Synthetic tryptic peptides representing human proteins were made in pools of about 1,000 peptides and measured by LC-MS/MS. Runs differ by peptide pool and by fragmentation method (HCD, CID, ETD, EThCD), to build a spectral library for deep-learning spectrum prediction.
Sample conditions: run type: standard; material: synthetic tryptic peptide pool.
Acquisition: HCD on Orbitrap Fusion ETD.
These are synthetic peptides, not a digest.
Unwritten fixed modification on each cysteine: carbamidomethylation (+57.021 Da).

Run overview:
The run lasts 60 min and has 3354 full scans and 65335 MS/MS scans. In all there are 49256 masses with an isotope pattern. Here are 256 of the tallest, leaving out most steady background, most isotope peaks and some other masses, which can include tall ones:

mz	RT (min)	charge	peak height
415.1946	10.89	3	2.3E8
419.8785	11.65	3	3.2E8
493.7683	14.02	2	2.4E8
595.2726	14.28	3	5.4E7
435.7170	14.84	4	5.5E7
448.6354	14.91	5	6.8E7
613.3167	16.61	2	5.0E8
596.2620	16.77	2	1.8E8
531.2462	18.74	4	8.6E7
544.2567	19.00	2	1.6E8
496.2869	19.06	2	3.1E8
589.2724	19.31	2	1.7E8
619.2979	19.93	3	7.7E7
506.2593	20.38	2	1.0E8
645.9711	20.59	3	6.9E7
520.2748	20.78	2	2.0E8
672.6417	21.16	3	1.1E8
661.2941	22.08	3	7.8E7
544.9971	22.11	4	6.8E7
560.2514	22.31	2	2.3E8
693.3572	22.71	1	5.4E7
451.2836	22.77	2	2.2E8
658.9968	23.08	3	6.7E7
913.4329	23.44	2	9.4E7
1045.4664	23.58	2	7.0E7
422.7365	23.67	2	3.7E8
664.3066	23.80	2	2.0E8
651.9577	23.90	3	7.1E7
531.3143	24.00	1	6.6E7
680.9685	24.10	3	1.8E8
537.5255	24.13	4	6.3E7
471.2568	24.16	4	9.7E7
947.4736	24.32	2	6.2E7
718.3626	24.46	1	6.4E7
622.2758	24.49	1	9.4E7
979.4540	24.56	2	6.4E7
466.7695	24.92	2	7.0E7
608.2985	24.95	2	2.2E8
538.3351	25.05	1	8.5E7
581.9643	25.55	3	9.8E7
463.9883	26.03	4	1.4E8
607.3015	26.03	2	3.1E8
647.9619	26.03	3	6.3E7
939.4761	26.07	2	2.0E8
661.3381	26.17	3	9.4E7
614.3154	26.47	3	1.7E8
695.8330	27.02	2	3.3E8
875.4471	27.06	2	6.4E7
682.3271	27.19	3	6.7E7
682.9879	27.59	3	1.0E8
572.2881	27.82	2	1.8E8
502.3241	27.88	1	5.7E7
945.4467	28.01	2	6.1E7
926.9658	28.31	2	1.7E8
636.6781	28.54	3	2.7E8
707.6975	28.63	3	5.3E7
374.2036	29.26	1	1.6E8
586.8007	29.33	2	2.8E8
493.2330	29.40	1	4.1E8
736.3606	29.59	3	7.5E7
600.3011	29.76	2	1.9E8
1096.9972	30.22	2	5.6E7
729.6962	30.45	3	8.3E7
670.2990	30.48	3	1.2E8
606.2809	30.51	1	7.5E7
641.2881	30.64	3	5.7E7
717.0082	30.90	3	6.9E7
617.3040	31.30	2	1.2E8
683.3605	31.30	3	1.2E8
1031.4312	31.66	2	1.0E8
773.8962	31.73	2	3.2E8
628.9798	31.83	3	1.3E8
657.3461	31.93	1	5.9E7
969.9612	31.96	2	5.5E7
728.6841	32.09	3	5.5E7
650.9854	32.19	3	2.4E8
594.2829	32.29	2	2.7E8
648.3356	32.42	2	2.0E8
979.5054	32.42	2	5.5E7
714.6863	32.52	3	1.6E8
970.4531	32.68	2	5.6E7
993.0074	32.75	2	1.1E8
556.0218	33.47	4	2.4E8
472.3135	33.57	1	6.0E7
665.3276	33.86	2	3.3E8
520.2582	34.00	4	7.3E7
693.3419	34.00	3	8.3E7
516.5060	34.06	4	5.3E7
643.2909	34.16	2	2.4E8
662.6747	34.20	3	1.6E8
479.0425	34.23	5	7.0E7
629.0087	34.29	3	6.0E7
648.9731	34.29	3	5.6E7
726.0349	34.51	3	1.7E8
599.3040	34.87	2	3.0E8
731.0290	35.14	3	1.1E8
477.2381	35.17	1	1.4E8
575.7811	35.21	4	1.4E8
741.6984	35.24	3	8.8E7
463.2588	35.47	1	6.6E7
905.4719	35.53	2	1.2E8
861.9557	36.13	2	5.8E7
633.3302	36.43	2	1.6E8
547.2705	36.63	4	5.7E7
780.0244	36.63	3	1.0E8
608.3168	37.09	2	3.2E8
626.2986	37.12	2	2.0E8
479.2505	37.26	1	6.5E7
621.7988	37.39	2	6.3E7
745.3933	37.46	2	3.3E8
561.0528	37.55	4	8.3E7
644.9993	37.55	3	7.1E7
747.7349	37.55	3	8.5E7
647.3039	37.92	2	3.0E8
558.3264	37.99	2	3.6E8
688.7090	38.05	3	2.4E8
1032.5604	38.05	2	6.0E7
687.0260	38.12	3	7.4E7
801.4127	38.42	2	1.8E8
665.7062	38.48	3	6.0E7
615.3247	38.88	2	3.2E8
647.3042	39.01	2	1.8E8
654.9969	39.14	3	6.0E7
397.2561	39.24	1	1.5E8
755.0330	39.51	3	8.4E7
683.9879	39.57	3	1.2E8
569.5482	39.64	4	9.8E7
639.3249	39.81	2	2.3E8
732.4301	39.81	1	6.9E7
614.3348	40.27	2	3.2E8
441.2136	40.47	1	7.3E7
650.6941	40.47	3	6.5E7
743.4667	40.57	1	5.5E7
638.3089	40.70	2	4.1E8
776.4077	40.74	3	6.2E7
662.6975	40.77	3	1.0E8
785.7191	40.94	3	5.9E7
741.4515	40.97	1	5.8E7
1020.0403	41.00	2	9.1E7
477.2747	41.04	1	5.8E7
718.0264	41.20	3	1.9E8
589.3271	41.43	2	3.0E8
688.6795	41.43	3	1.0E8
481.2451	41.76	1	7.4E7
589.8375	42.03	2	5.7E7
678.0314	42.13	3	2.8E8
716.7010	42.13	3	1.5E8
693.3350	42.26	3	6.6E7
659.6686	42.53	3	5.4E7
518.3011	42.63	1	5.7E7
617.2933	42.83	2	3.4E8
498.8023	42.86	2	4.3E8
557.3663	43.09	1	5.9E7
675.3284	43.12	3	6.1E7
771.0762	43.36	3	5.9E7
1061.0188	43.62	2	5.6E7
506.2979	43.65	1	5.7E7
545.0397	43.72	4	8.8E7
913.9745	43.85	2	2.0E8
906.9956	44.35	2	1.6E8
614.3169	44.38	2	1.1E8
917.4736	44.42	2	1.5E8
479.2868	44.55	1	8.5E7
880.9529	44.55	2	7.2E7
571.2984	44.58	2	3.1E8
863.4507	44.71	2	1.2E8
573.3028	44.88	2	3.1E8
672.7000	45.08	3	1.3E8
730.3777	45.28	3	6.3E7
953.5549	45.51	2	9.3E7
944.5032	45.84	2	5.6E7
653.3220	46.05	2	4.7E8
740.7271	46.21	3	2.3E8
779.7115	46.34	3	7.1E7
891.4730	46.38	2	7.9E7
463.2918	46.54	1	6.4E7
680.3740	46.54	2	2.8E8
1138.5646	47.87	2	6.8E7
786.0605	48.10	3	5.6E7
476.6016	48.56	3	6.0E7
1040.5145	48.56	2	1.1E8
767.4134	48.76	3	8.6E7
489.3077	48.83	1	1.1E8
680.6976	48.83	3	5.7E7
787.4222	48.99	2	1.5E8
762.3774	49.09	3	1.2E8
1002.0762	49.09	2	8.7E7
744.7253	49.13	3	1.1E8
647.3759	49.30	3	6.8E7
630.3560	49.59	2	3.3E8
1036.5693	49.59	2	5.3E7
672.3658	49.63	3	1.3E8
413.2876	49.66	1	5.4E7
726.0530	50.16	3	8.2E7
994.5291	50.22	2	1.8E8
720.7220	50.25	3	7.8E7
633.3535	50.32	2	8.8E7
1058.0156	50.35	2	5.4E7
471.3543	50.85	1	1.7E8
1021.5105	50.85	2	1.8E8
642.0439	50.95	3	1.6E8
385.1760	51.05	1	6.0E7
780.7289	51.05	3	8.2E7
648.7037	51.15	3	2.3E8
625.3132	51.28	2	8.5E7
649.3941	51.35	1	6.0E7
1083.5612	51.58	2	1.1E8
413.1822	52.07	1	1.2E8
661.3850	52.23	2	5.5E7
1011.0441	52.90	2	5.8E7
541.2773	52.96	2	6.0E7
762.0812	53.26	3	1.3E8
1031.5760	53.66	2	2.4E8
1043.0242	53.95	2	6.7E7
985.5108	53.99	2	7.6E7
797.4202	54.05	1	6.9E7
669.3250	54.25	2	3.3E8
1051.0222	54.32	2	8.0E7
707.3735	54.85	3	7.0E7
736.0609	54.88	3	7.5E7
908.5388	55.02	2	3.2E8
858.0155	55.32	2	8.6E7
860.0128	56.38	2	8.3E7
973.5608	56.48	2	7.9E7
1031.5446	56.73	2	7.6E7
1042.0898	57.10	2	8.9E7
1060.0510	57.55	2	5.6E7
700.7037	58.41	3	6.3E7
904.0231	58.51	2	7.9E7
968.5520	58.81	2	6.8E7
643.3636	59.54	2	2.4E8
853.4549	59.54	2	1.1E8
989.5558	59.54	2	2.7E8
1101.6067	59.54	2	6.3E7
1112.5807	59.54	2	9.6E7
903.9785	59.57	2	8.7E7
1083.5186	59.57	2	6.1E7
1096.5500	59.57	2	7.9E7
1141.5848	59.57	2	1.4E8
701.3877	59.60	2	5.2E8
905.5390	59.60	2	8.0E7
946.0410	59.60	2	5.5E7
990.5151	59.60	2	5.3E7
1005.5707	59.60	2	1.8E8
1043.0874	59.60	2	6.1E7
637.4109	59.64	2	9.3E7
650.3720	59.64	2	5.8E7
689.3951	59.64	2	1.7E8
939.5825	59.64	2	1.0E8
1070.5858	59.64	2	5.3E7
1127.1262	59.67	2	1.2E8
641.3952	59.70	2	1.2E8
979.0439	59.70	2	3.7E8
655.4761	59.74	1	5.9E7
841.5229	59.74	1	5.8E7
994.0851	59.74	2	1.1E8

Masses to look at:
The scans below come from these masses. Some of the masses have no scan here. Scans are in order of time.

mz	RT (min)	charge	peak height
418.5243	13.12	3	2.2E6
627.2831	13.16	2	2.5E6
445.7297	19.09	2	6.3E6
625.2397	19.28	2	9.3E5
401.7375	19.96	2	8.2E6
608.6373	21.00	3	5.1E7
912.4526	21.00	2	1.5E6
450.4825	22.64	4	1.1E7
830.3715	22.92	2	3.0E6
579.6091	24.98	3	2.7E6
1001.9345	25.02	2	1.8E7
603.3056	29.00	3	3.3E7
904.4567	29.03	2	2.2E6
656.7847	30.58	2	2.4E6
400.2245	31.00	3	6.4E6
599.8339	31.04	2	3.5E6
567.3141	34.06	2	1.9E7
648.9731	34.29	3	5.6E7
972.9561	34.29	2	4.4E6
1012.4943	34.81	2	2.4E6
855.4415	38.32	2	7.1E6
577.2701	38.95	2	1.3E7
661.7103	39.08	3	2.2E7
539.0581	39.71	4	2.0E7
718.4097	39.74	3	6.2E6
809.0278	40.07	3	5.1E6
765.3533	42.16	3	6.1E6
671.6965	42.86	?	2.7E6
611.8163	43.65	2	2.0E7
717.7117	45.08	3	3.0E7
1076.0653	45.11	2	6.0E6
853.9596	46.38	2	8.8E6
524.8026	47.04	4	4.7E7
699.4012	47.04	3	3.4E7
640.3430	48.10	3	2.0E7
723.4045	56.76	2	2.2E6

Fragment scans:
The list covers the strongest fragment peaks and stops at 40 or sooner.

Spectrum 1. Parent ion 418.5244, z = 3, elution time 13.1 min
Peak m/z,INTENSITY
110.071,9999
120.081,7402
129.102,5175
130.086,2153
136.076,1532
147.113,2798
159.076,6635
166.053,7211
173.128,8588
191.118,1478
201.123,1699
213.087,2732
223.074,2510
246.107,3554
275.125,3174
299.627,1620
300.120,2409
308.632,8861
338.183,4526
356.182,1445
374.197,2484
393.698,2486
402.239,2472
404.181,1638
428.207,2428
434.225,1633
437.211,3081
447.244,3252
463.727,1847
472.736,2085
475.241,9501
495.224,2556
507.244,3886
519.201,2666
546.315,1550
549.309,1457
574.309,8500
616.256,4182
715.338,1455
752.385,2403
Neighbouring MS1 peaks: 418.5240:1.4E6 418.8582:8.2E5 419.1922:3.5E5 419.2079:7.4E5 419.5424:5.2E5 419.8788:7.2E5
Top hit: SLHHVPDSASGM[Oxidation]
Estimated probability: 99%
Peak labels:
imm(H) 110.071
y2-CH4SO 159.076
y1 166.053
a2 173.128
b2 201.123
int(PD) 213.087
y2 223.074
y3-CH4SO 246.107
int(HH) 275.125
int(PDS) 300.120
b3 338.183
int(HHV) 374.197
b7²⁺ 393.698
y5-CH4SO 404.181
b8-H2O²⁺ 428.207
b8²⁺ 437.211
a4 447.244
b9-H2O²⁺ 463.727
b9²⁺ 472.736
b4 475.241
b10-H2O²⁺ 507.244
y6-CH4SO 519.201
a5 546.315
b5 574.309
y7-CH4SO 616.256

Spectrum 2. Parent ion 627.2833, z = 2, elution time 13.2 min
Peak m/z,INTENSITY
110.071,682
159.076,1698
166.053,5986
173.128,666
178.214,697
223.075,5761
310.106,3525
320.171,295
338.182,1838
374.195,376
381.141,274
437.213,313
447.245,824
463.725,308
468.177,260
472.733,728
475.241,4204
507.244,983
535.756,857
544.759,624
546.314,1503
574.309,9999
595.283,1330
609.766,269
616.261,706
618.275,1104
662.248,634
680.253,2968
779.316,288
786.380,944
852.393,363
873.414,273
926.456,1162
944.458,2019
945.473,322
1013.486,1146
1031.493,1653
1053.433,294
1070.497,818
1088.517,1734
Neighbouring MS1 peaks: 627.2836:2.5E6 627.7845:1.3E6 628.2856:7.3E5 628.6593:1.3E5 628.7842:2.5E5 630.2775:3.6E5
The same neutral mass as scan 1, at another charge and at about the same time. The peaks in common include that scan's b3, b4, b5, b8²⁺, b9²⁺, y1 and y2.
Top hit: SLHHVPDSASGM[Oxidation]
Estimated probability: 99%
Peak labels:
imm(H) 110.071
y2-CH4SO 159.076
y1 166.053
a2 173.128
y2 223.075
y3 310.106
b3-H2O 320.171
b3 338.182
int(HHV) 374.195
y4 381.141
b8²⁺ 437.213
a4 447.245
b9-H2O²⁺ 463.725
y5 468.177
b9²⁺ 472.733
b4 475.241
b10-H2O²⁺ 507.244
b11-H2O²⁺ 535.756
b11²⁺ 544.759
a5 546.314
b5 574.309
prec-CH4SO²⁺ 595.283
y7-CH4SO 616.261
prec-H2O²⁺ 618.275
y7-H2O 662.248
y7 680.253
y8 779.316
b7 786.380
y9-CH4SO 852.393
b8 873.414
b9-H2O 926.456
b9 944.458
b9 M+1 945.473
b10-H2O 1013.486
b10 1031.493
y10 1053.433
b11-H2O 1070.497
b11 1088.517

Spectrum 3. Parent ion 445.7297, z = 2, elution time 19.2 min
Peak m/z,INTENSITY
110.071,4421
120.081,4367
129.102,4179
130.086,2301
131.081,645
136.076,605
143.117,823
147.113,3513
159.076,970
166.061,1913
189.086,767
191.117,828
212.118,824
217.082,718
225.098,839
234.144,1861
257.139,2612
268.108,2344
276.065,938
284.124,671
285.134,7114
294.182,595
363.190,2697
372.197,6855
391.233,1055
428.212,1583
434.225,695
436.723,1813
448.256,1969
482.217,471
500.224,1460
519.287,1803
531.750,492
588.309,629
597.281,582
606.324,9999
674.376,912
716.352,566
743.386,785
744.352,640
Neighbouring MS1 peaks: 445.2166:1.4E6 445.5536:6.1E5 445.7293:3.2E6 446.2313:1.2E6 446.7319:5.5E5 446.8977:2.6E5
Top hit: FHSAGPFK
Estimated probability: 99%
Peak labels:
imm(H) 110.071
imm(F) 120.081
y1-H2O 129.102
y1-NH3 130.086
int(SA-CO) 131.081
y1 147.113
int(SA) 159.076
int(HS) 225.098
a2 257.139
b2 285.134
y2 294.182
y7-H2O²⁺ 363.190
y7²⁺ 372.197
y3 391.233
prec-H2O²⁺ 436.723
y4 448.256
b5-H2O 482.217
b5 500.224
y5 519.287
y6-H2O 588.309
b6 597.281
y6 606.324
a7 716.352
y7 743.386
b7 744.352

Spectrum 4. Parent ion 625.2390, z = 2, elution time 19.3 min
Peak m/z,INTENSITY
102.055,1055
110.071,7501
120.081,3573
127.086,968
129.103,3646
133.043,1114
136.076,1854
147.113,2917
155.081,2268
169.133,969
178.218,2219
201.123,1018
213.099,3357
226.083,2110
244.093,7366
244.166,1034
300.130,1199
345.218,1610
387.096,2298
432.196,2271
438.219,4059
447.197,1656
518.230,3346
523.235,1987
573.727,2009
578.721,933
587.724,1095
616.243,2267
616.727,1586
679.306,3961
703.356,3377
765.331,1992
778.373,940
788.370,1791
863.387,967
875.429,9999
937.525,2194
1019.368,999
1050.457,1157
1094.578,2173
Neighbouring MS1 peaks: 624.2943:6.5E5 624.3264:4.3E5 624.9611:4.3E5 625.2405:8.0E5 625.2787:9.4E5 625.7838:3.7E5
Top hit: unidentified

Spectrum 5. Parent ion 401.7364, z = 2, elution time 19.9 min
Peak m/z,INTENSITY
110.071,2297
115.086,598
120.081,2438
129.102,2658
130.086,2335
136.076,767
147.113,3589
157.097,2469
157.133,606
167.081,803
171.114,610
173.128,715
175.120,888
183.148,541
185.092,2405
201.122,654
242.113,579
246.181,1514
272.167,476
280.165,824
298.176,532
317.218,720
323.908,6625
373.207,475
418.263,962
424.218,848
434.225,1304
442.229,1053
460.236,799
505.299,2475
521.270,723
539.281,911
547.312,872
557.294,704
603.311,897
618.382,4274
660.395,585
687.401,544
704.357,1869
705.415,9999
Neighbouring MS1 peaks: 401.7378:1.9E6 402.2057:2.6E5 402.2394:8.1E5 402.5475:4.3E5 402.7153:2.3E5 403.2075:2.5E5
Top hit: PSLSTAVK
Estimated probability: 99%
Peak labels:
y1-H2O 129.102
y1-NH3 130.086
y1 147.113
a2 157.097
b2-H2O 167.081
int(AV) 171.114
b2 185.092
y4-NH3²⁺ 201.122
y2 246.181
b3-H2O 280.165
b3 298.176
y3 317.218
int(LSTA) 373.207
y4 418.263
y5 505.299
b6-H2O 539.281
b6 557.294
y6 618.382
y7-H2O 687.401
y7 705.415

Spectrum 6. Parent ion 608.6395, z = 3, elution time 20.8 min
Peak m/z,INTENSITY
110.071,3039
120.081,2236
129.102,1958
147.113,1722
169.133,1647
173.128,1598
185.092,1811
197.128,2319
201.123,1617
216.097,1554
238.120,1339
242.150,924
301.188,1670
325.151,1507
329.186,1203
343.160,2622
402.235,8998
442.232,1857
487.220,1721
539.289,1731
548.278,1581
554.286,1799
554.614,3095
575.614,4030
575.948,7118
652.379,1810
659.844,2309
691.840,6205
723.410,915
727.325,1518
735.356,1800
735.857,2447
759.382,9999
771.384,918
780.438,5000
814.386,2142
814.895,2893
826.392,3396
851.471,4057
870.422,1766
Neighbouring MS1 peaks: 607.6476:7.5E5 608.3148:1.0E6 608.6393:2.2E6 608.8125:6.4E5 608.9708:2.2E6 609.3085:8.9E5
Top hit: VPSASPTADM[Oxidation]AGALHPSAK
Estimated probability: 99%
Peak labels:
imm(H) 110.071
y1-H2O 129.102
y1 147.113
a2 169.133
int(PS) 185.092
b2 197.128
y2-NH3 201.123
int(GAL) 242.150
int(PSAS) 343.160
y4 402.235
b5 442.232
b6 539.289
y18³⁺ 575.614
y18³⁺ M+1 575.948
y6 652.379
y14-CH4SO²⁺ 659.844
y14²⁺ 691.840
y7 723.410
y15²⁺ 735.356
y15²⁺ M+1 735.857
y8 780.438
y17²⁺ 814.386
y17²⁺ M+1 814.895
b9 826.392
y9 851.471

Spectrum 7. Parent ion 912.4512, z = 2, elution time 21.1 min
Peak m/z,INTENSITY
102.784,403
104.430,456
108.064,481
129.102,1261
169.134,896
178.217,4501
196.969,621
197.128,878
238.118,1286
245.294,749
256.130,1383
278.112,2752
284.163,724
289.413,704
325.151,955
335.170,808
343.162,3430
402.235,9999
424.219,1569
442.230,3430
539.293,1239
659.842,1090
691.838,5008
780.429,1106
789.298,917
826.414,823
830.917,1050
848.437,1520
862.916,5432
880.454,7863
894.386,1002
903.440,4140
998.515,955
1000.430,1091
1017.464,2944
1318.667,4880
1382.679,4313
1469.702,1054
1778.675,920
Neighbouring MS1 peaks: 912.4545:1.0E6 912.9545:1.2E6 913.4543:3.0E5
Same neutral mass as scan 6, in a different charge state and at about the same time. Recurring here: scan 6's b2, b5, b6, y4, y8 and y14²⁺.
Top hit: VPSASPTADM[Oxidation]AGALHPSAK
Estimated probability: 99%
Peak labels:
y1-H2O 129.102
a2 169.134
b2 197.128
int(PSA-H2O) 238.118
int(PSA) 256.130
b3 284.163
int(PSAS) 343.162
y4 402.235
b5-H2O 424.219
b5 442.230
b6 539.293
y14-CH4SO²⁺ 659.842
y14²⁺ 691.838
y8 780.429
b9 826.414
y18-CH4SO²⁺ 830.917
y18²⁺ 862.916
prec-CH4SO²⁺ 880.454
prec-H2O²⁺ 903.440
y10 998.515
y14-CH4SO 1318.667
y14 1382.679
y15 1469.702

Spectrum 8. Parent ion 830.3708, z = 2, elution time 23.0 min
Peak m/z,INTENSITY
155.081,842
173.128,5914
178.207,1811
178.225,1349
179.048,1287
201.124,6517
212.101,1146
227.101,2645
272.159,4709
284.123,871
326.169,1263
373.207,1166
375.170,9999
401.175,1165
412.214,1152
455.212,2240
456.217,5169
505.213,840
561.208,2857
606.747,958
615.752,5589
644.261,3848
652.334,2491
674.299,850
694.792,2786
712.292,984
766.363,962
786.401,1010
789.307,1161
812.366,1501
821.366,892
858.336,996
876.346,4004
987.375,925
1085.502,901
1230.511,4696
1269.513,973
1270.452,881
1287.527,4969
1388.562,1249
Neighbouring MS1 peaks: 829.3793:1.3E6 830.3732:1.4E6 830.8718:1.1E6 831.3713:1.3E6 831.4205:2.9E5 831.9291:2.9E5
Top hit: SLATGPEQSDICHTGS
Estimated probability: 99%
Peak labels:
int(GP) 155.081
a2 173.128
b2 201.124
int(PE) 227.101
b3 272.159
int(GPE) 284.123
b4 373.207
y4 401.175
b5-H2O 412.214
y5 561.208
y11-H2O²⁺ 606.747
y11²⁺ 615.752
y12²⁺ 644.261
y6 674.299
y13²⁺ 694.792
b8-H2O 766.363
y7 789.307
prec-H2O²⁺ 821.366
y8-H2O 858.336
y8 876.346
y9-NH3 987.375
y11 1230.511
y12-H2O 1269.513
y12 1287.527
y13 1388.562

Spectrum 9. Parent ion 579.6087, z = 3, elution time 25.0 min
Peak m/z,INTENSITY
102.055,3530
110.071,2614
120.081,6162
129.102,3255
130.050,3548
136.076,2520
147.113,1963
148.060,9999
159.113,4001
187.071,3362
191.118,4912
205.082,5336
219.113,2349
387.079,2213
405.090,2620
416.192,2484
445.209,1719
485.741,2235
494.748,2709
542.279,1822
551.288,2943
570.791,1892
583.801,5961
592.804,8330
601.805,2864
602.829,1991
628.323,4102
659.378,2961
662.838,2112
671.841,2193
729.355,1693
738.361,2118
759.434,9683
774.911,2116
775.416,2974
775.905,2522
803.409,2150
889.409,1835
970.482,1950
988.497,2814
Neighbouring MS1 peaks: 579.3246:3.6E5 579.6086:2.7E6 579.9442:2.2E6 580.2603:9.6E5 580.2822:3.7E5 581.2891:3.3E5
Top hit: EEATAHHLVLTASDGGE
Estimated probability: 90%
Peak labels:
a1 102.055
imm(H) 110.071
y1-H2O 130.050
y1 148.060
y2-H2O 187.071
y2 205.082
b8²⁺ 445.209
b9-H2O²⁺ 485.741
b9²⁺ 494.748
b10-H2O²⁺ 542.279
b10²⁺ 551.288
b11-H2O²⁺ 592.804
b11²⁺ 601.805
b12-H2O²⁺ 628.323
b13-H2O²⁺ 671.841
b14-H2O²⁺ 729.355
b14²⁺ 738.361
b8 889.409
b9-H2O 970.482
b9 988.497

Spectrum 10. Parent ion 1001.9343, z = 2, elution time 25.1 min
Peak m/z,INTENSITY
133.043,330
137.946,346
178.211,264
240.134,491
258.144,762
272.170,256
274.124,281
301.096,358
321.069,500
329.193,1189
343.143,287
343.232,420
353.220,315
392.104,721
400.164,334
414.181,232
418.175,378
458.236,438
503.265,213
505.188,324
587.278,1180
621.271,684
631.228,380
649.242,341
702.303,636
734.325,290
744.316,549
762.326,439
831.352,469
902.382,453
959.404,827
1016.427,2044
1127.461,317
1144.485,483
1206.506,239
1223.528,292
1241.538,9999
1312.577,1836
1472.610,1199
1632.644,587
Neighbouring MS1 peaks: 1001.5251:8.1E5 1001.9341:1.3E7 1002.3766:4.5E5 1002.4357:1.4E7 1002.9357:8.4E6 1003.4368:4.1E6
Top hit: LGSLCCAPQGGAEDEEGPR
Estimated probability: 99%
Peak labels:
imm(C(cam)) 133.043
b3-H2O 240.134
b3 258.144
y2 272.170
int(LC) 274.124
int(CC) 321.069
y3 329.193
b4-H2O 353.220
int(CCA) 392.104
int(GSLC) 418.175
y4 458.236
int(LCCA) 505.188
y5 587.278
y12²⁺ 621.271
y6 702.303
a7 734.325
b7-H2O 744.316
b7 762.326
y7 831.352
y8 902.382
y9 959.404
y10 1016.427
y11-NH3 1127.461
y11 1144.485
y12-H2O 1223.528
y12 1241.538
y13 1312.577
y14 1472.610
y15 1632.644

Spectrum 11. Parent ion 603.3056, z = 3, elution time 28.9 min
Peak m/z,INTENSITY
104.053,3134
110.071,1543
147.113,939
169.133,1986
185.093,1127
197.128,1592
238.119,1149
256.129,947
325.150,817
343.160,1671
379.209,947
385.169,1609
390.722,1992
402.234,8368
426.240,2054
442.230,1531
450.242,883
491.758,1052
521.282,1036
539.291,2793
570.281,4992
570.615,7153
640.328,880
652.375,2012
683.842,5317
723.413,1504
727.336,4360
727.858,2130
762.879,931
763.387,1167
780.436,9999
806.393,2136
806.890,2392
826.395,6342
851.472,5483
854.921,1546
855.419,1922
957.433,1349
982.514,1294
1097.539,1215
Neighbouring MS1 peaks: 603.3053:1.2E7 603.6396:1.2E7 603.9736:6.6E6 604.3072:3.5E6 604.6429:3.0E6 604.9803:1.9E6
Against scan 7, this peptide measures about 15.99 Da lighter. Shared peaks include that scan's b2, b5, b9, y4 and y8. Shifted by that mass, divided by the ion's charge: scan 7's y10 to 982.514, y14²⁺ to 683.842, y18²⁺ to 854.921.
Top hit: VPSASPTADMAGALHPSAK
Estimated probability: 99%
Peak labels:
imm(M) 104.053
imm(H) 110.071
y1 147.113
a2 169.133
int(PS) 185.093
b2 197.128
int(PSA-H2O) 238.119
int(PSA) 256.129
int(PSAS) 343.160
int(GALH) 379.209
int(PTAD) 385.169
y8²⁺ 390.722
y4 402.234
y9²⁺ 426.240
b5 442.230
y10²⁺ 491.758
y18³⁺ 570.281
y18³⁺ M+1 570.615
b7 640.328
y6 652.375
y14²⁺ 683.842
y7 723.413
y16²⁺ 762.879
y16²⁺ M+1 763.387
y8 780.436
y17²⁺ 806.393
y17²⁺ M+1 806.890
b9 826.395
y9 851.472
y18²⁺ 854.921
y18²⁺ M+1 855.419
b10 957.433
y10 982.514
y11 1097.539

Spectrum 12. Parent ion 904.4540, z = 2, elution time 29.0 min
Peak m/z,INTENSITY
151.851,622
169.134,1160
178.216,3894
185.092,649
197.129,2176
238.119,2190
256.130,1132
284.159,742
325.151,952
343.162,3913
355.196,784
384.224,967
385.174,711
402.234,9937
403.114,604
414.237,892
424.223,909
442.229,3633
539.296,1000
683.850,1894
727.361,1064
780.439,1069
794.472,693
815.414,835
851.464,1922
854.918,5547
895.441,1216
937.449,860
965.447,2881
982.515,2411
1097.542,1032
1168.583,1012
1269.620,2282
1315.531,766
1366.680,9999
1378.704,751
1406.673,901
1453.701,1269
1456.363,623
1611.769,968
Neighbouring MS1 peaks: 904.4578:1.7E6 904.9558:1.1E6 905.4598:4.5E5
Same neutral mass as scan 11, at another charge and at about the same time. Shared peaks include that scan's b5, y4, y8, y9, y10, y11, y14²⁺ and y18²⁺.
Top hit: VPSASPTADMAGALHPSAK
Estimated probability: 99%
Peak labels:
a2 169.134
int(PS) 185.092
b2 197.129
int(PSA-H2O) 238.119
int(PSA) 256.130
b3 284.159
int(PSAS) 343.162
b4 355.196
y4-H2O 384.224
int(PTAD) 385.174
y4 402.234
a5 414.237
b5-H2O 424.223
b5 442.229
y14²⁺ 683.850
y15²⁺ 727.361
y8 780.439
y9 851.464
y18²⁺ 854.918
prec-H2O²⁺ 895.441
y10 982.515
y11 1097.542
y12 1168.583
b14 1269.620
y14 1366.680
b15 1406.673
y15 1453.701
y17 1611.769

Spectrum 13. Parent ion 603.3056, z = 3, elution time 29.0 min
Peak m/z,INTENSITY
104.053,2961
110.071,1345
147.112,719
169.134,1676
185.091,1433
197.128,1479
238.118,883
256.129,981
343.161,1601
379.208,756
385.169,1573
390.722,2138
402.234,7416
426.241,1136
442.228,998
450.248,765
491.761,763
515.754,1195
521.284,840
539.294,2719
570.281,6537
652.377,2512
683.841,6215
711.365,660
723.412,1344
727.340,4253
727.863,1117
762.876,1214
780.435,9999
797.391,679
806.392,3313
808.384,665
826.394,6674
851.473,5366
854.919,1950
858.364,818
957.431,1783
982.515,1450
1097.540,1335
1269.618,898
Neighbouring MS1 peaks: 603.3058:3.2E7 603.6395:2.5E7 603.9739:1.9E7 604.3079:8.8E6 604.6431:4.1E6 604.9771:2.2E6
The same precursor as scan 11 and at about the same time. The peaks in common include that scan's y10, y10²⁺, y11, y14²⁺, y16²⁺, y17²⁺, y18²⁺ and y18³⁺.
Top hit: VPSASPTADMAGALHPSAK
Estimated probability: 99%
Peak labels:
imm(M) 104.053
imm(H) 110.071
y1 147.112
a2 169.134
int(PS) 185.091
b2 197.128
int(PSA-H2O) 238.118
int(PSA) 256.129
int(PSAS) 343.161
int(GALH) 379.208
int(PTAD) 385.169
y8²⁺ 390.722
y4 402.234
y9²⁺ 426.241
b5 442.228
y10²⁺ 491.761
y18³⁺ 570.281
y6 652.377
y14²⁺ 683.841
b8 711.365
y7 723.412
y16²⁺ 762.876
y8 780.435
y17-H2O²⁺ 797.391
y17²⁺ 806.392
b9-H2O 808.384
b9 826.394
y9 851.473
y18²⁺ 854.919
b10 957.431
y10 982.515
y11 1097.540
b14 1269.618

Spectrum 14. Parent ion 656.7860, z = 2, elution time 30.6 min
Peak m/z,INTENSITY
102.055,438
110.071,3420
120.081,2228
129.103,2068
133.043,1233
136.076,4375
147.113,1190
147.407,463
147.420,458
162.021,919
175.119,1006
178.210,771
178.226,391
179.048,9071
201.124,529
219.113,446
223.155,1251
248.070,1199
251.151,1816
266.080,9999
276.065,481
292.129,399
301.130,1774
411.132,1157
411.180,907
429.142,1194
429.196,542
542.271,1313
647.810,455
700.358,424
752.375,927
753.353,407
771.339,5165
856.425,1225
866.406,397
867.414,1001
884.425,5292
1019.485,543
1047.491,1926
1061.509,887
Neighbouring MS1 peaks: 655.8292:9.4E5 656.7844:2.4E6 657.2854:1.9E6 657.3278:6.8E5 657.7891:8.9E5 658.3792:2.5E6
Top hit: HYQINDIYSC
Estimated probability: 99%
Peak labels:
imm(H) 110.071
imm(C(cam)) 133.043
imm(Y) 136.076
y1 179.048
y2-H2O 248.070
y2 266.080
int(YQ) 292.129
b2 301.130
y3-H2O 411.132
b3-H2O 411.180
y3 429.142
b3 429.196
b4 542.271
b6 771.339
a7 856.425
b7-H2O 866.406
b7 884.425
a8 1019.485
b8 1047.491

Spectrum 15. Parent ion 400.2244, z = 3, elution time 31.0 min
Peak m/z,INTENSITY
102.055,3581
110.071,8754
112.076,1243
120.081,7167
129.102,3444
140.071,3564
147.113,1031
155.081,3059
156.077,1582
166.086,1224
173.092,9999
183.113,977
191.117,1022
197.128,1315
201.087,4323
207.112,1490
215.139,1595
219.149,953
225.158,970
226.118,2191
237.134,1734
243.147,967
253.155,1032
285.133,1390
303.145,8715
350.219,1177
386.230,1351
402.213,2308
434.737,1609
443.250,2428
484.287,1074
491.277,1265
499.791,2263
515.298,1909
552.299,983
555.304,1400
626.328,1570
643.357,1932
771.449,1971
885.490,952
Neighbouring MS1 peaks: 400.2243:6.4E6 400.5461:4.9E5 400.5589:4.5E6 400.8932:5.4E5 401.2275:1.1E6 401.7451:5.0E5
Top hit: AELNKQIVHF
Estimated probability: 99%
Peak labels:
imm(E) 102.055
imm(H) 110.071
imm(F) 120.081
y1 166.086
a2 173.092
b2 201.087
int(VH) 237.134
int(NK) 243.147
y2-H2O 285.133
y2 303.145
int(IVH) 350.219
y6²⁺ 386.230
y3 402.213
y7-NH3²⁺ 434.737
y7²⁺ 443.250
int(LNKQ) 484.287
y8-NH3²⁺ 491.277
y8²⁺ 499.791
y4 515.298
y9-H2O²⁺ 555.304
y5-NH3 626.328
y5 643.357
y6 771.449
y7 885.490

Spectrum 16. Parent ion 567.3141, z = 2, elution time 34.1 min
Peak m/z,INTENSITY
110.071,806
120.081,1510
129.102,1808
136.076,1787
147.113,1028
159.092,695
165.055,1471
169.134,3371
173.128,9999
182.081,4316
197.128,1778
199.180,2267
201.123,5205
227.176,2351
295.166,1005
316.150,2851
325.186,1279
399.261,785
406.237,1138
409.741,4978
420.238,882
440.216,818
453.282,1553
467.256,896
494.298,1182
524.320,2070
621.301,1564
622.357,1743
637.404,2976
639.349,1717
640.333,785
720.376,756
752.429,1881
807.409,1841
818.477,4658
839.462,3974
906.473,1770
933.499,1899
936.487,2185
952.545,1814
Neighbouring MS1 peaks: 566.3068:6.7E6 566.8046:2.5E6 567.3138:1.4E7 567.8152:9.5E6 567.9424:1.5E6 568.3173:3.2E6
Top hit: SLDPVQKALY
Estimated probability: 99%
Peak labels:
imm(Y) 136.076
int(PV-CO) 169.134
a2 173.128
y1 182.081
int(PV) 197.128
b2 201.123
y2 295.166
b3 316.150
int(PVQ) 325.186
y7²⁺ 409.741
b8²⁺ 420.238
int(DPVQ) 440.216
int(PVQK) 453.282
y8²⁺ 467.256
y4 494.298
int(PVQKA) 524.320
y5 622.357
int(PVQKAL) 637.404
b6 640.333
y7 818.477
b8 839.462
y8 933.499
b9 952.545

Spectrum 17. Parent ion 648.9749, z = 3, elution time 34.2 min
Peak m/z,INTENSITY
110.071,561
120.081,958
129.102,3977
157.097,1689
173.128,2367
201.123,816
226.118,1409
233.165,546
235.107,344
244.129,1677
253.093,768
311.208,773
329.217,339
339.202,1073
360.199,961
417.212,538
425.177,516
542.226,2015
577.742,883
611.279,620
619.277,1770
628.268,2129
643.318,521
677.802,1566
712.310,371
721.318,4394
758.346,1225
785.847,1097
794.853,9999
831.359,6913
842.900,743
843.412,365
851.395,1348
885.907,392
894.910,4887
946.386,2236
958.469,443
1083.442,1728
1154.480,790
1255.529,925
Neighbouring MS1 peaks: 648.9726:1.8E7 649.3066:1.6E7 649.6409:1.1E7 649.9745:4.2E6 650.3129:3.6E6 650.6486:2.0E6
Top hit: GVSIFSVTAHDPDSGDNAR
Estimated probability: 99%
Peak labels:
imm(H) 110.071
imm(F) 120.081
a2 129.102
b2 157.097
int(SI-CO) 173.128
int(SI) 201.123
b3-H2O 226.118
int(FS) 235.107
b3 244.129
int(HD) 253.093
b4-H2O 339.202
y3 360.199
int(TAHD) 425.177
y10²⁺ 542.226
y11²⁺ 577.742
y6 619.277
y12²⁺ 628.268
y13²⁺ 677.802
y14-H2O²⁺ 712.310
y14²⁺ 721.318
y15-H2O²⁺ 785.847
y15²⁺ 794.853
y8 831.359
y16²⁺ 851.395
b18²⁺ 885.907
y17²⁺ 894.910
y9 946.386
y10 1083.442
y11 1154.480
y12 1255.529

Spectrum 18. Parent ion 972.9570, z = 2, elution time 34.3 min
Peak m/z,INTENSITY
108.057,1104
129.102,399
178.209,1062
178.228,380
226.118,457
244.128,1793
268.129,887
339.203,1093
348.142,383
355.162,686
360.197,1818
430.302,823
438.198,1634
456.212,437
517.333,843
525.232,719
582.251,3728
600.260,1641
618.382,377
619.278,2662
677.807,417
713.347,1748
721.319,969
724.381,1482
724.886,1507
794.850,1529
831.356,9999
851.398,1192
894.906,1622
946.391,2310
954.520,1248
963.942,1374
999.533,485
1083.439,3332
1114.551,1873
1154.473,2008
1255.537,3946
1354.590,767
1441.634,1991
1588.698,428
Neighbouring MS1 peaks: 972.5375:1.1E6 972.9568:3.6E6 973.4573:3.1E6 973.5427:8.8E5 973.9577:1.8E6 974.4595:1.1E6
Same neutral mass as scan 17, in a different charge state and at about the same time. Shared peaks include that scan's y10, y11, y12, y13²⁺, y14²⁺, y15²⁺, y16²⁺ and y17²⁺.
Top hit: GVSIFSVTAHDPDSGDNAR
Estimated probability: 99%
Peak labels:
a2 129.102
b3-H2O 226.118
b3 244.128
b4-H2O 339.203
y3 360.197
y6 619.278
y13²⁺ 677.807
y14²⁺ 721.319
y15²⁺ 794.850
y8 831.356
y16²⁺ 851.398
y17²⁺ 894.906
y9 946.391
prec-H2O²⁺ 963.942
b10 999.533
y10 1083.439
b11 1114.551
y11 1154.473
y12 1255.537
y13 1354.590
y14 1441.634
y15 1588.698

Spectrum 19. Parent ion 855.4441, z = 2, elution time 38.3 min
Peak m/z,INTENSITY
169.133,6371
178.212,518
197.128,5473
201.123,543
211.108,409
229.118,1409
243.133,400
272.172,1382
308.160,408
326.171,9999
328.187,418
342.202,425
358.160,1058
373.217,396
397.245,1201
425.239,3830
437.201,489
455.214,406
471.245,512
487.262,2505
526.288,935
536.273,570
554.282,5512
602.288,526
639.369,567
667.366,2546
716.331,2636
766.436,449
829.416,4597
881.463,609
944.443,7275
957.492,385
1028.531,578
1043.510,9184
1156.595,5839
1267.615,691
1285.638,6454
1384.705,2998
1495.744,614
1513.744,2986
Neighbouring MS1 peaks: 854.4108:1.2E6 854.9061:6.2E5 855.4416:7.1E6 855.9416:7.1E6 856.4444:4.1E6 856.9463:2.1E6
Top hit: PVEVEIVDINDNTPR
Estimated probability: 90%
Peak labels:
a2 169.133
b2 197.128
int(VE-CO) 201.123
int(VE-H2O) 211.108
int(VE) 229.118
int(EI) 243.133
y2 272.172
b3-H2O 308.160
b3 326.171
int(VEV) 328.187
int(VEI) 342.202
int(EVE) 358.160
y3 373.217
a4 397.245
b4 425.239
int(EVEI) 471.245
y4 487.262
a5 526.288
b5-H2O 536.273
b5 554.282
y5 602.288
a6 639.369
b6 667.366
y6 716.331
b7 766.436
y7 829.416
b8 881.463
y8 944.443
y9 1043.510
y10 1156.595
y11 1285.638
y12 1384.705
y13-H2O 1495.744
y13 1513.744

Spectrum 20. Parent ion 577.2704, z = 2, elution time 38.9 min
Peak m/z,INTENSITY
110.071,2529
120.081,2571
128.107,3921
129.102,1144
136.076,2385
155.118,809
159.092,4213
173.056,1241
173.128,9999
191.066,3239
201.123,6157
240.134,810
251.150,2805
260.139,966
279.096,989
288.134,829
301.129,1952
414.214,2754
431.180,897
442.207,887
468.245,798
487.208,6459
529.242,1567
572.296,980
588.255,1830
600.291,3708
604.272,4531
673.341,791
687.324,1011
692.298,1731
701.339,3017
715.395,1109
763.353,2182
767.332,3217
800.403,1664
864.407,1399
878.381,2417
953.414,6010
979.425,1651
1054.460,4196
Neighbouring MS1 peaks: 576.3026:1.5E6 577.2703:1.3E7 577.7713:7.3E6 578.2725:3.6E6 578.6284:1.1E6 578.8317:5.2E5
Top hit: VTWYHLYDG
Estimated probability: 99%
Peak labels:
imm(H) 110.071
imm(Y) 136.076
imm(W) 159.092
y2-H2O 173.056
a2 173.128
y2 191.066
b2 201.123
int(HL) 251.150
int(TW-CO) 260.139
int(YD) 279.096
int(TW) 288.134
int(YH) 301.129
int(YHL) 414.214
int(WYH) 487.208
int(HLYD) 529.242
int(TWYH) 588.255
int(WYHL) 600.291
y5 604.272
b5 687.324
y6 767.332
b6 800.403
y7 953.414
y8 1054.460

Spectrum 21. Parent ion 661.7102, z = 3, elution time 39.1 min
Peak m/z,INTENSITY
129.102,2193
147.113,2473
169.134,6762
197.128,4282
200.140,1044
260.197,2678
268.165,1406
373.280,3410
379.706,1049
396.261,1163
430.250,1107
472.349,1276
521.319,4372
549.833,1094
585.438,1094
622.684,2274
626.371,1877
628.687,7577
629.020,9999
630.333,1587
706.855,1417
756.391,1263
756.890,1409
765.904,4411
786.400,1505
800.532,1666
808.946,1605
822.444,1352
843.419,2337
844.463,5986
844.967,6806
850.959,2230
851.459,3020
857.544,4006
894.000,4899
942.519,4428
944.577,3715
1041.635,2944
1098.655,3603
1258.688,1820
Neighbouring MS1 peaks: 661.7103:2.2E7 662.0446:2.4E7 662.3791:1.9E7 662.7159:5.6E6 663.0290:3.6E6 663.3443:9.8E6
Top hit: VPVAKMVCGPSGSQLVLLK
Estimated probability: 99%
Peak labels:
y1-H2O 129.102
y1 147.113
a2 169.134
b2 197.128
int(AK) 200.140
y2 260.197
int(PVA) 268.165
y3 373.280
int(PVAK) 396.261
int(VAKM) 430.250
y4 472.349
y10²⁺ 521.319
y11²⁺ 549.833
y5 585.438
b6 626.371
y18³⁺ 628.687
y18³⁺ M+1 629.020
b15²⁺ 756.391
b15²⁺ M+1 756.890
y7 800.532
y15²⁺ 808.946
y16²⁺ 844.463
y16²⁺ M+1 844.967
y8 857.544
y17²⁺ 894.000
y9 944.577
y10 1041.635
y11 1098.655
y12 1258.688

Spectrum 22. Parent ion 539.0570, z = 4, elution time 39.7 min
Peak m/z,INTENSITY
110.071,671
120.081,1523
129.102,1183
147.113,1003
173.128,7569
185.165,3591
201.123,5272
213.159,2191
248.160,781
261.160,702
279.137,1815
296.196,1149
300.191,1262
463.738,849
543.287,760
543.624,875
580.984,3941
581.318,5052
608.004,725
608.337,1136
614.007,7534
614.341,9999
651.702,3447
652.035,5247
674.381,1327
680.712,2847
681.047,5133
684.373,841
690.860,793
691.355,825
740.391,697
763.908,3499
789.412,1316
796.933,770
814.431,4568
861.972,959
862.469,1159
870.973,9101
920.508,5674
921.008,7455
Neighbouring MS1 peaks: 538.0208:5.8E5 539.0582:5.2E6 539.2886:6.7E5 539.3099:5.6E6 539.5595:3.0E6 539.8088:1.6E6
Top hit: LSIVLTPRFLSHDQGQLTK
Estimated probability: 99%
Peak labels:
imm(H) 110.071
imm(F) 120.081
y1-H2O 129.102
y1 147.113
a2 173.128
int(IV-CO) 185.165
b2 201.123
int(IV) 213.159
y2 248.160
int(FL) 261.160
b3-H2O 296.196
int(SIV) 300.191
y8²⁺ 463.738
y14³⁺ 543.287
y14³⁺ M+1 543.624
y15³⁺ 580.984
y15³⁺ M+1 581.318
y16³⁺ 614.007
y16³⁺ M+1 614.341
y17³⁺ 651.702
y17³⁺ M+1 652.035
y6 674.381
y18³⁺ 680.712
y18³⁺ M+1 681.047
y13²⁺ 763.908
y7 789.412
y14²⁺ 814.431
y15-H2O²⁺ 861.972
y15-H2O²⁺ M+1 862.469
y15²⁺ 870.973
y16²⁺ 920.508
y16²⁺ M+1 921.008

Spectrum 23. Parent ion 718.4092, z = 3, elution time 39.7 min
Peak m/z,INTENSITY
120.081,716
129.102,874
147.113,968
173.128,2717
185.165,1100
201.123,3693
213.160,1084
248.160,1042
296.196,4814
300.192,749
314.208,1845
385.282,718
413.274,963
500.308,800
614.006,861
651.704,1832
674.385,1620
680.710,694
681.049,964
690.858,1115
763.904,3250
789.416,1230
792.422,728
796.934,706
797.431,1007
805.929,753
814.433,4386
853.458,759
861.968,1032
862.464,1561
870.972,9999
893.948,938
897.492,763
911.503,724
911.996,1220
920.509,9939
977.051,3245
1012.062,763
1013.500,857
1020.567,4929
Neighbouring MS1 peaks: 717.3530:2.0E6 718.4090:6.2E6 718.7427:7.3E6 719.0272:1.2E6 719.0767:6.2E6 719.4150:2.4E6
The same neutral mass as scan 22, at another charge and at about the same time. Shared peaks include that scan's y7, y13²⁺, y14²⁺, y15²⁺, y16²⁺, y16³⁺, y17³⁺ and y18³⁺.
Top hit: LSIVLTPRFLSHDQGQLTK
Estimated probability: 99%
Peak labels:
imm(F) 120.081
y1-H2O 129.102
y1 147.113
a2 173.128
int(IV-CO) 185.165
b2 201.123
int(IV) 213.160
y2 248.160
b3-H2O 296.196
int(SIV) 300.192
b3 314.208
a4 385.282
b4 413.274
y16³⁺ 614.006
y17³⁺ 651.704
y6 674.385
y18³⁺ 680.710
y18³⁺ M+1 681.049
y13²⁺ 763.904
y7 789.416
y14²⁺ 814.433
y15-H2O²⁺ 861.968
y15-NH3²⁺ 862.464
y15²⁺ 870.972
y16-H2O²⁺ 911.503
y16-NH3²⁺ 911.996
y16²⁺ 920.509
y17²⁺ 977.051
y18-NH3²⁺ 1012.062
y9 1013.500
y18²⁺ 1020.567

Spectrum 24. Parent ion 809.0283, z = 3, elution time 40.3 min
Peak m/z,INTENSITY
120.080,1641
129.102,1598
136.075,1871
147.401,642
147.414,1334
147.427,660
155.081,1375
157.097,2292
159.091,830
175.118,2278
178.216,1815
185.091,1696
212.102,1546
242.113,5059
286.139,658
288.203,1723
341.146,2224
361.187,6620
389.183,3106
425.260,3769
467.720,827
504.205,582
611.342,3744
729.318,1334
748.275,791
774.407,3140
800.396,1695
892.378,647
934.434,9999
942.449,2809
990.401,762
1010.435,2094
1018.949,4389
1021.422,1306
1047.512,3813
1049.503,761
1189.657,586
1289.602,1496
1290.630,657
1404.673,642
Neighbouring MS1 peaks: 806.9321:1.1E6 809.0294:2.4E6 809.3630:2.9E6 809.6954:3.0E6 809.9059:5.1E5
Top hit: SPGFPNEYEDNQICYWHIR
Estimated probability: 99%
Peak labels:
imm(F) 120.080
imm(Y) 136.075
int(PG) 155.081
a2 157.097
imm(W) 159.091
y1 175.118
b2 185.091
int(PN) 212.102
b3 242.113
y2 288.203
int(PNE) 341.146
a4 361.187
b4 389.183
y3 425.260
y6²⁺ 467.720
int(PNEY) 504.205
y4 611.342
b7 729.318
int(PNEYED) 748.275
y5 774.407
b8 892.378
y6 934.434
y15-NH3²⁺ 1010.435
y15²⁺ 1018.949
b9 1021.422
y7 1047.512
y9 1289.602

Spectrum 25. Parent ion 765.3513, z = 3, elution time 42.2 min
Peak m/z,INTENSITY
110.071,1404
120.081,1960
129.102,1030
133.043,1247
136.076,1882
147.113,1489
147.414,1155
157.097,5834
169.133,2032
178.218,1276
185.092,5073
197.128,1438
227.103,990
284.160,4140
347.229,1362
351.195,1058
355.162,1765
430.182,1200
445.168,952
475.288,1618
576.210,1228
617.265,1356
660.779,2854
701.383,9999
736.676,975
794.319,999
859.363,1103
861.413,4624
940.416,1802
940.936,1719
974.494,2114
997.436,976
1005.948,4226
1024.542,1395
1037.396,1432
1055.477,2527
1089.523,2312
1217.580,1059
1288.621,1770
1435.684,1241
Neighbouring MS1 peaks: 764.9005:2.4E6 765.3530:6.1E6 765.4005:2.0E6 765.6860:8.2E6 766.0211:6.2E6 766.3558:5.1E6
Top hit: SPVMCFHFAQDLCPEQSLK
Estimated probability: 99%
Peak labels:
imm(H) 110.071
imm(F) 120.081
y1-H2O 129.102
imm(C(cam)) 133.043
y1 147.113
a2 157.097
int(PV-CO) 169.133
b2 185.092
int(PV) 197.128
int(PE) 227.103
b3 284.160
y3 347.229
y6²⁺ 351.195
int(PEQ) 355.162
b7²⁺ 430.182
int(CFH) 445.168
y4 475.288
int(MCFH) 576.210
b11²⁺ 660.779
y6 701.383
b7 859.363
y7 861.413
y8 974.494
y16-NH3²⁺ 997.436
y16²⁺ 1005.948
y17²⁺ 1055.477
y9 1089.523
y10 1217.580
y11 1288.621
y12 1435.684

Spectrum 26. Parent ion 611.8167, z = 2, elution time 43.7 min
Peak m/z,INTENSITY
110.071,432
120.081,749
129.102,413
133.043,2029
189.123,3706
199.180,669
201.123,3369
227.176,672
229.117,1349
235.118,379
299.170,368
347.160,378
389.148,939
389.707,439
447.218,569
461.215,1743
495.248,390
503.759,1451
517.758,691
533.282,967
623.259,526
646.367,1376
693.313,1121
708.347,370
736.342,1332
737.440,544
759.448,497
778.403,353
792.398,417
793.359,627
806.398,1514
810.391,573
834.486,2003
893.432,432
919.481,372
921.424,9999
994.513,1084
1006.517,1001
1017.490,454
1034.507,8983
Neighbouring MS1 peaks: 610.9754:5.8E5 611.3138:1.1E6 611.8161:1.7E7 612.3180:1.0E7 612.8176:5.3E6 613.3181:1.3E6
Top hit: DLCPHLGQILG
Estimated probability: 99%
Peak labels:
imm(H) 110.071
imm(C(cam)) 133.043
y2 189.123
int(IL-CO) 199.180
a2 201.123
int(IL) 227.176
b2 229.117
int(PH) 235.118
int(LGQ) 299.170
b3 389.148
b8²⁺ 461.215
b9²⁺ 517.758
int(PHLGQ) 533.282
b5 623.259
int(PHLGQI) 646.367
a6 708.347
b6 736.342
b7 793.359
y8 834.486
a8 893.432
b8 921.424
y9 994.513
a9 1006.517
b9-NH3 1017.490
b9 1034.507

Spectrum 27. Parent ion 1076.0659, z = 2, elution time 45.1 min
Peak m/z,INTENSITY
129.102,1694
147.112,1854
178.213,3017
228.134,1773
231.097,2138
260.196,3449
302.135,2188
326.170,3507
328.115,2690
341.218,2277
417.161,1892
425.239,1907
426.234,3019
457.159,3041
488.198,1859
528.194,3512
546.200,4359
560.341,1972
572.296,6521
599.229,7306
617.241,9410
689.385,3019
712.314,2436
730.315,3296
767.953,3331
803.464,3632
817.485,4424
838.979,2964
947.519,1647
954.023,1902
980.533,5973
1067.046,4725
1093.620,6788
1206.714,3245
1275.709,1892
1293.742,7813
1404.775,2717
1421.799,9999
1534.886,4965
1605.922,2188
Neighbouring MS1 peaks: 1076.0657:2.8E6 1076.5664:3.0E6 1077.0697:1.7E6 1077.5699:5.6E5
Top hit: EDTEAAIQSILYKENSVIK
Estimated probability: 99%
Peak labels:
y1-H2O 129.102
y1 147.112
int(TE) 231.097
y2 260.196
int(TEA) 302.135
b3-H2O 328.115
int(DTEA) 417.161
b4-H2O 457.159
b5-H2O 528.194
b5 546.200
y5 560.341
b6-H2O 599.229
b6 617.241
y6 689.385
b7-H2O 712.314
b7 730.315
y13²⁺ 767.953
y14²⁺ 803.464
y7 817.485
y15²⁺ 838.979
y17²⁺ 954.023
y8 980.533
prec-H2O²⁺ 1067.046
y9 1093.620
y10 1206.714
y11-H2O 1275.709
y11 1293.742
y12-NH3 1404.775
y12 1421.799
y13 1534.886
y14 1605.922

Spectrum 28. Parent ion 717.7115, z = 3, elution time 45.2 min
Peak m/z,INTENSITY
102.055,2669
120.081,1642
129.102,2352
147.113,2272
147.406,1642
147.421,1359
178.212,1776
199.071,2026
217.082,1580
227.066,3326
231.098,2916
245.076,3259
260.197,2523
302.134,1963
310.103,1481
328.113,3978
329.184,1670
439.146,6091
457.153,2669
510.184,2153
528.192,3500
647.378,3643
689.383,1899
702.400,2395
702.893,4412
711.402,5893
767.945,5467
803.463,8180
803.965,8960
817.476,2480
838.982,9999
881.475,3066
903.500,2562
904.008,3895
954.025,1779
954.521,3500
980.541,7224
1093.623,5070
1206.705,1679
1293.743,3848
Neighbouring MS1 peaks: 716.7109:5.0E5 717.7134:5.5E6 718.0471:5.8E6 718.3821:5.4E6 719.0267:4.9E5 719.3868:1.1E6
The same neutral mass as scan 27, in a different charge state and at about the same time. The peaks in common include scan 27's y8, y9, y10, y11, y13²⁺, y14²⁺, y15²⁺ and y17²⁺.
Top hit: EDTEAAIQSILYKENSVIK
Estimated probability: 99%
Peak labels:
a1 102.055
y1-H2O 129.102
y1 147.113
a2 217.082
b2-H2O 227.066
int(TE) 231.098
b2 245.076
y2 260.197
int(TEA) 302.134
b3-H2O 328.113
int(IQS) 329.184
b4-H2O 457.153
b5-H2O 528.192
y11²⁺ 647.378
y6 689.383
y12-H2O²⁺ 702.400
y12-NH3²⁺ 702.893
y12²⁺ 711.402
y13²⁺ 767.945
y14²⁺ 803.463
y14²⁺ M+1 803.965
y7 817.476
y15²⁺ 838.982
y16²⁺ 903.500
y16²⁺ M+1 904.008
y17²⁺ 954.025
y17²⁺ M+1 954.521
y8 980.541
y9 1093.623
y10 1206.705
y11 1293.743

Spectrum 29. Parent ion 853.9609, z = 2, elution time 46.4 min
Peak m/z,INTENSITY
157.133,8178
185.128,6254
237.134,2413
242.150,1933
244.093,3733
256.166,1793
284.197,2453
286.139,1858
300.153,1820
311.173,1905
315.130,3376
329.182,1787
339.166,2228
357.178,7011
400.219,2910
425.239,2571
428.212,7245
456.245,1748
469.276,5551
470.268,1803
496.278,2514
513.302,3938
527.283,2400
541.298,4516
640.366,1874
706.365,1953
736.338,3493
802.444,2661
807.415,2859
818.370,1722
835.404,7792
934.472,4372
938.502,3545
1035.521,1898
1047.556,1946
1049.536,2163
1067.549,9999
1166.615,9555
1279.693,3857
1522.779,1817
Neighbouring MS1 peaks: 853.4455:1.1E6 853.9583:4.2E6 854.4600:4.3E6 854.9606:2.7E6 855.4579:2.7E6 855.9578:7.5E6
Top hit: ALGDALVENNQLHVTL
Estimated probability: 99%
Peak labels:
a2 157.133
b2 185.128
int(HV) 237.134
b3 242.150
int(EN) 244.093
int(ALV) 284.197
int(LGD) 286.139
int(DAL) 300.153
a4 329.182
b4-H2O 339.166
b4 357.178
a5 400.219
b5 428.212
int(LVEN) 456.245
y4 469.276
a6 513.302
b6 541.298
b7 640.366
y8 938.502
y9-H2O 1049.536
y9 1067.549
y10 1166.615
y11 1279.693
y14 1522.779

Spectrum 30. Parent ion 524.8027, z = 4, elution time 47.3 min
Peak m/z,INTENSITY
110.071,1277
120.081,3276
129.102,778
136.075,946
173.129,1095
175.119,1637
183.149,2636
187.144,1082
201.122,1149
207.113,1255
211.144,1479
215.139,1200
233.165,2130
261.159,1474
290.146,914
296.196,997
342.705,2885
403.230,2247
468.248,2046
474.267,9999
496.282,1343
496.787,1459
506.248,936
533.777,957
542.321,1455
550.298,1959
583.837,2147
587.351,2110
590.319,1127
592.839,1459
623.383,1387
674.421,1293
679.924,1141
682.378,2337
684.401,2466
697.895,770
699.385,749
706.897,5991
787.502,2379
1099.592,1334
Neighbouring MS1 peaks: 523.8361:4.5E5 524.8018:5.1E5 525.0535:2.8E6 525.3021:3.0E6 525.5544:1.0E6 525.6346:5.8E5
Top hit: LSIPHTHLLATLDPLALDR
Estimated probability: 99%
Peak labels:
imm(H) 110.071
a2 173.129
y1 175.119
int(IP-CO) 183.149
int(TL-CO) 187.144
b2 201.122
int(IP) 211.144
int(TL) 215.139
y2 290.146
b3-H2O 296.196
y6²⁺ 342.705
y3 403.230
y4 474.267
b10²⁺ 542.321
b11-H2O²⁺ 583.837
y5 587.351
b11²⁺ 592.839
y6 684.401
b13-H2O²⁺ 697.895
int(PHTHLL) 699.385
b13²⁺ 706.897

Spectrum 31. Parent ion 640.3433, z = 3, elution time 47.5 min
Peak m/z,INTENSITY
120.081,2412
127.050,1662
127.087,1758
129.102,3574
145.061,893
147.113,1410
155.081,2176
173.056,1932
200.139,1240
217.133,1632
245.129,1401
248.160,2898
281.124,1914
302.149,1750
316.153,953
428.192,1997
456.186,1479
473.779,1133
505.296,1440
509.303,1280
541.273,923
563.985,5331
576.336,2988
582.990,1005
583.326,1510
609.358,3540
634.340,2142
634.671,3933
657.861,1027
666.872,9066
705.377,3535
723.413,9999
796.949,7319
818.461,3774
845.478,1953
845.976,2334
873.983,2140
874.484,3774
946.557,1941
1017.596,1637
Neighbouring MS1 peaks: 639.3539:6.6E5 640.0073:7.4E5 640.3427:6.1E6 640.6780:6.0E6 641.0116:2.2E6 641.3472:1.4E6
Top hit: GDGPFLDSLAKLEAGTVTK
Estimated probability: 99%
Peak labels:
imm(F) 120.081
int(GP-CO) 127.087
y1-H2O 129.102
a2 145.061
y1 147.113
int(GP) 155.081
b2 173.056
int(AK) 200.139
int(PF-CO) 217.133
int(PF) 245.129
y2 248.160
int(GPF) 302.149
int(LDS) 316.153
b5-H2O 456.186
y9²⁺ 473.779
y5 505.296
y10²⁺ 509.303
y16³⁺ 563.985
y6 576.336
y17³⁺ 582.990
y17³⁺ M+1 583.326
y12²⁺ 609.358
prec-H2O³⁺ 634.340
prec-NH3³⁺ 634.671
y13-H2O²⁺ 657.861
y13²⁺ 666.872
y7 705.377
y14²⁺ 723.413
y15²⁺ 796.949
y8 818.461
y16²⁺ 845.478
y16²⁺ M+1 845.976
y17²⁺ 873.983
y17²⁺ M+1 874.484
y9 946.557
y10 1017.596

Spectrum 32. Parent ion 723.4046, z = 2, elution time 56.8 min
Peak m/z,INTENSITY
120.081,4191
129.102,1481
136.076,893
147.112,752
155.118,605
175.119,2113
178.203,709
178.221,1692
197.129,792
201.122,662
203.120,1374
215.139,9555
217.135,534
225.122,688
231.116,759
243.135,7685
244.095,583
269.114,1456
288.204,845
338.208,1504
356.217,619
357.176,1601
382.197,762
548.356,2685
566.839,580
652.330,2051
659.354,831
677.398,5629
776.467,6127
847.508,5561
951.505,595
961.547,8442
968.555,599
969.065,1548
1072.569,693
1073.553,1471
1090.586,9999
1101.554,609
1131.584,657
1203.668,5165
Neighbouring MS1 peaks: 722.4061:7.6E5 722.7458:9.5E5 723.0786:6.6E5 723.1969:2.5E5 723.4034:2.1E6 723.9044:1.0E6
Top hit: EIIENAVEFILR
Estimated probability: 99%
Peak labels:
imm(F) 120.081
y1 175.119
a2 215.139
b2-H2O 225.122
b2 243.135
int(EN) 244.095
y2 288.204
b3-H2O 338.208
b3 356.217
int(IEN) 357.176
y4 548.356
b6-H2O 652.330
y5 677.398
y6 776.467
y7 847.508
y8 961.547
y9-H2O 1072.569
y9-NH3 1073.553
y9 1090.586
y10 1203.668

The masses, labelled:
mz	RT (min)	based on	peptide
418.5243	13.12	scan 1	SLHHVPDSASGM[Oxidation]
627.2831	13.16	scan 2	SLHHVPDSASGM[Oxidation]
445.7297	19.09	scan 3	FHSAGPFK
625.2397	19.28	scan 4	no label
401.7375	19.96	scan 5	PSLSTAVK
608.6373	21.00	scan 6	VPSASPTADM[Oxidation]AGALHPSAK
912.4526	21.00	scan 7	VPSASPTADM[Oxidation]AGALHPSAK
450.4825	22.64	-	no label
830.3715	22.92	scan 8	SLATGPEQSDICHTGS
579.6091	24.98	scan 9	EEATAHHLVLTASDGGE
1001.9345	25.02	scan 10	LGSLCCAPQGGAEDEEGPR
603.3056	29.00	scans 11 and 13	VPSASPTADMAGALHPSAK
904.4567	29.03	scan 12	VPSASPTADMAGALHPSAK
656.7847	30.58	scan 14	HYQINDIYSC
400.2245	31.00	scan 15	AELNKQIVHF
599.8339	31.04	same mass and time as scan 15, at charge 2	AELNKQIVHF
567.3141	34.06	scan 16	SLDPVQKALY
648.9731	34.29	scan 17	GVSIFSVTAHDPDSGDNAR
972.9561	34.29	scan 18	GVSIFSVTAHDPDSGDNAR
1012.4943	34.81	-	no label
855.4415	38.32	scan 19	PVEVEIVDINDNTPR
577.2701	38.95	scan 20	VTWYHLYDG
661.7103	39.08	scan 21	VPVAKMVCGPSGSQLVLLK
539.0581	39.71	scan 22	LSIVLTPRFLSHDQGQLTK
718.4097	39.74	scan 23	LSIVLTPRFLSHDQGQLTK
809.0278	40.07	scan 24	SPGFPNEYEDNQICYWHIR
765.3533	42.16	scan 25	SPVMCFHFAQDLCPEQSLK
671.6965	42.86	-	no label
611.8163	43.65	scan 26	DLCPHLGQILG
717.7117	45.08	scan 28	EDTEAAIQSILYKENSVIK
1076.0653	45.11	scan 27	EDTEAAIQSILYKENSVIK
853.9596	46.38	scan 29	ALGDALVENNQLHVTL
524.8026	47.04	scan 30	LSIPHTHLLATLDPLALDR
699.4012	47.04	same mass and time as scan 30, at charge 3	LSIPHTHLLATLDPLALDR
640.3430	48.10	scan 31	GDGPFLDSLAKLEAGTVTK
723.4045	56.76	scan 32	EIIENAVEFILR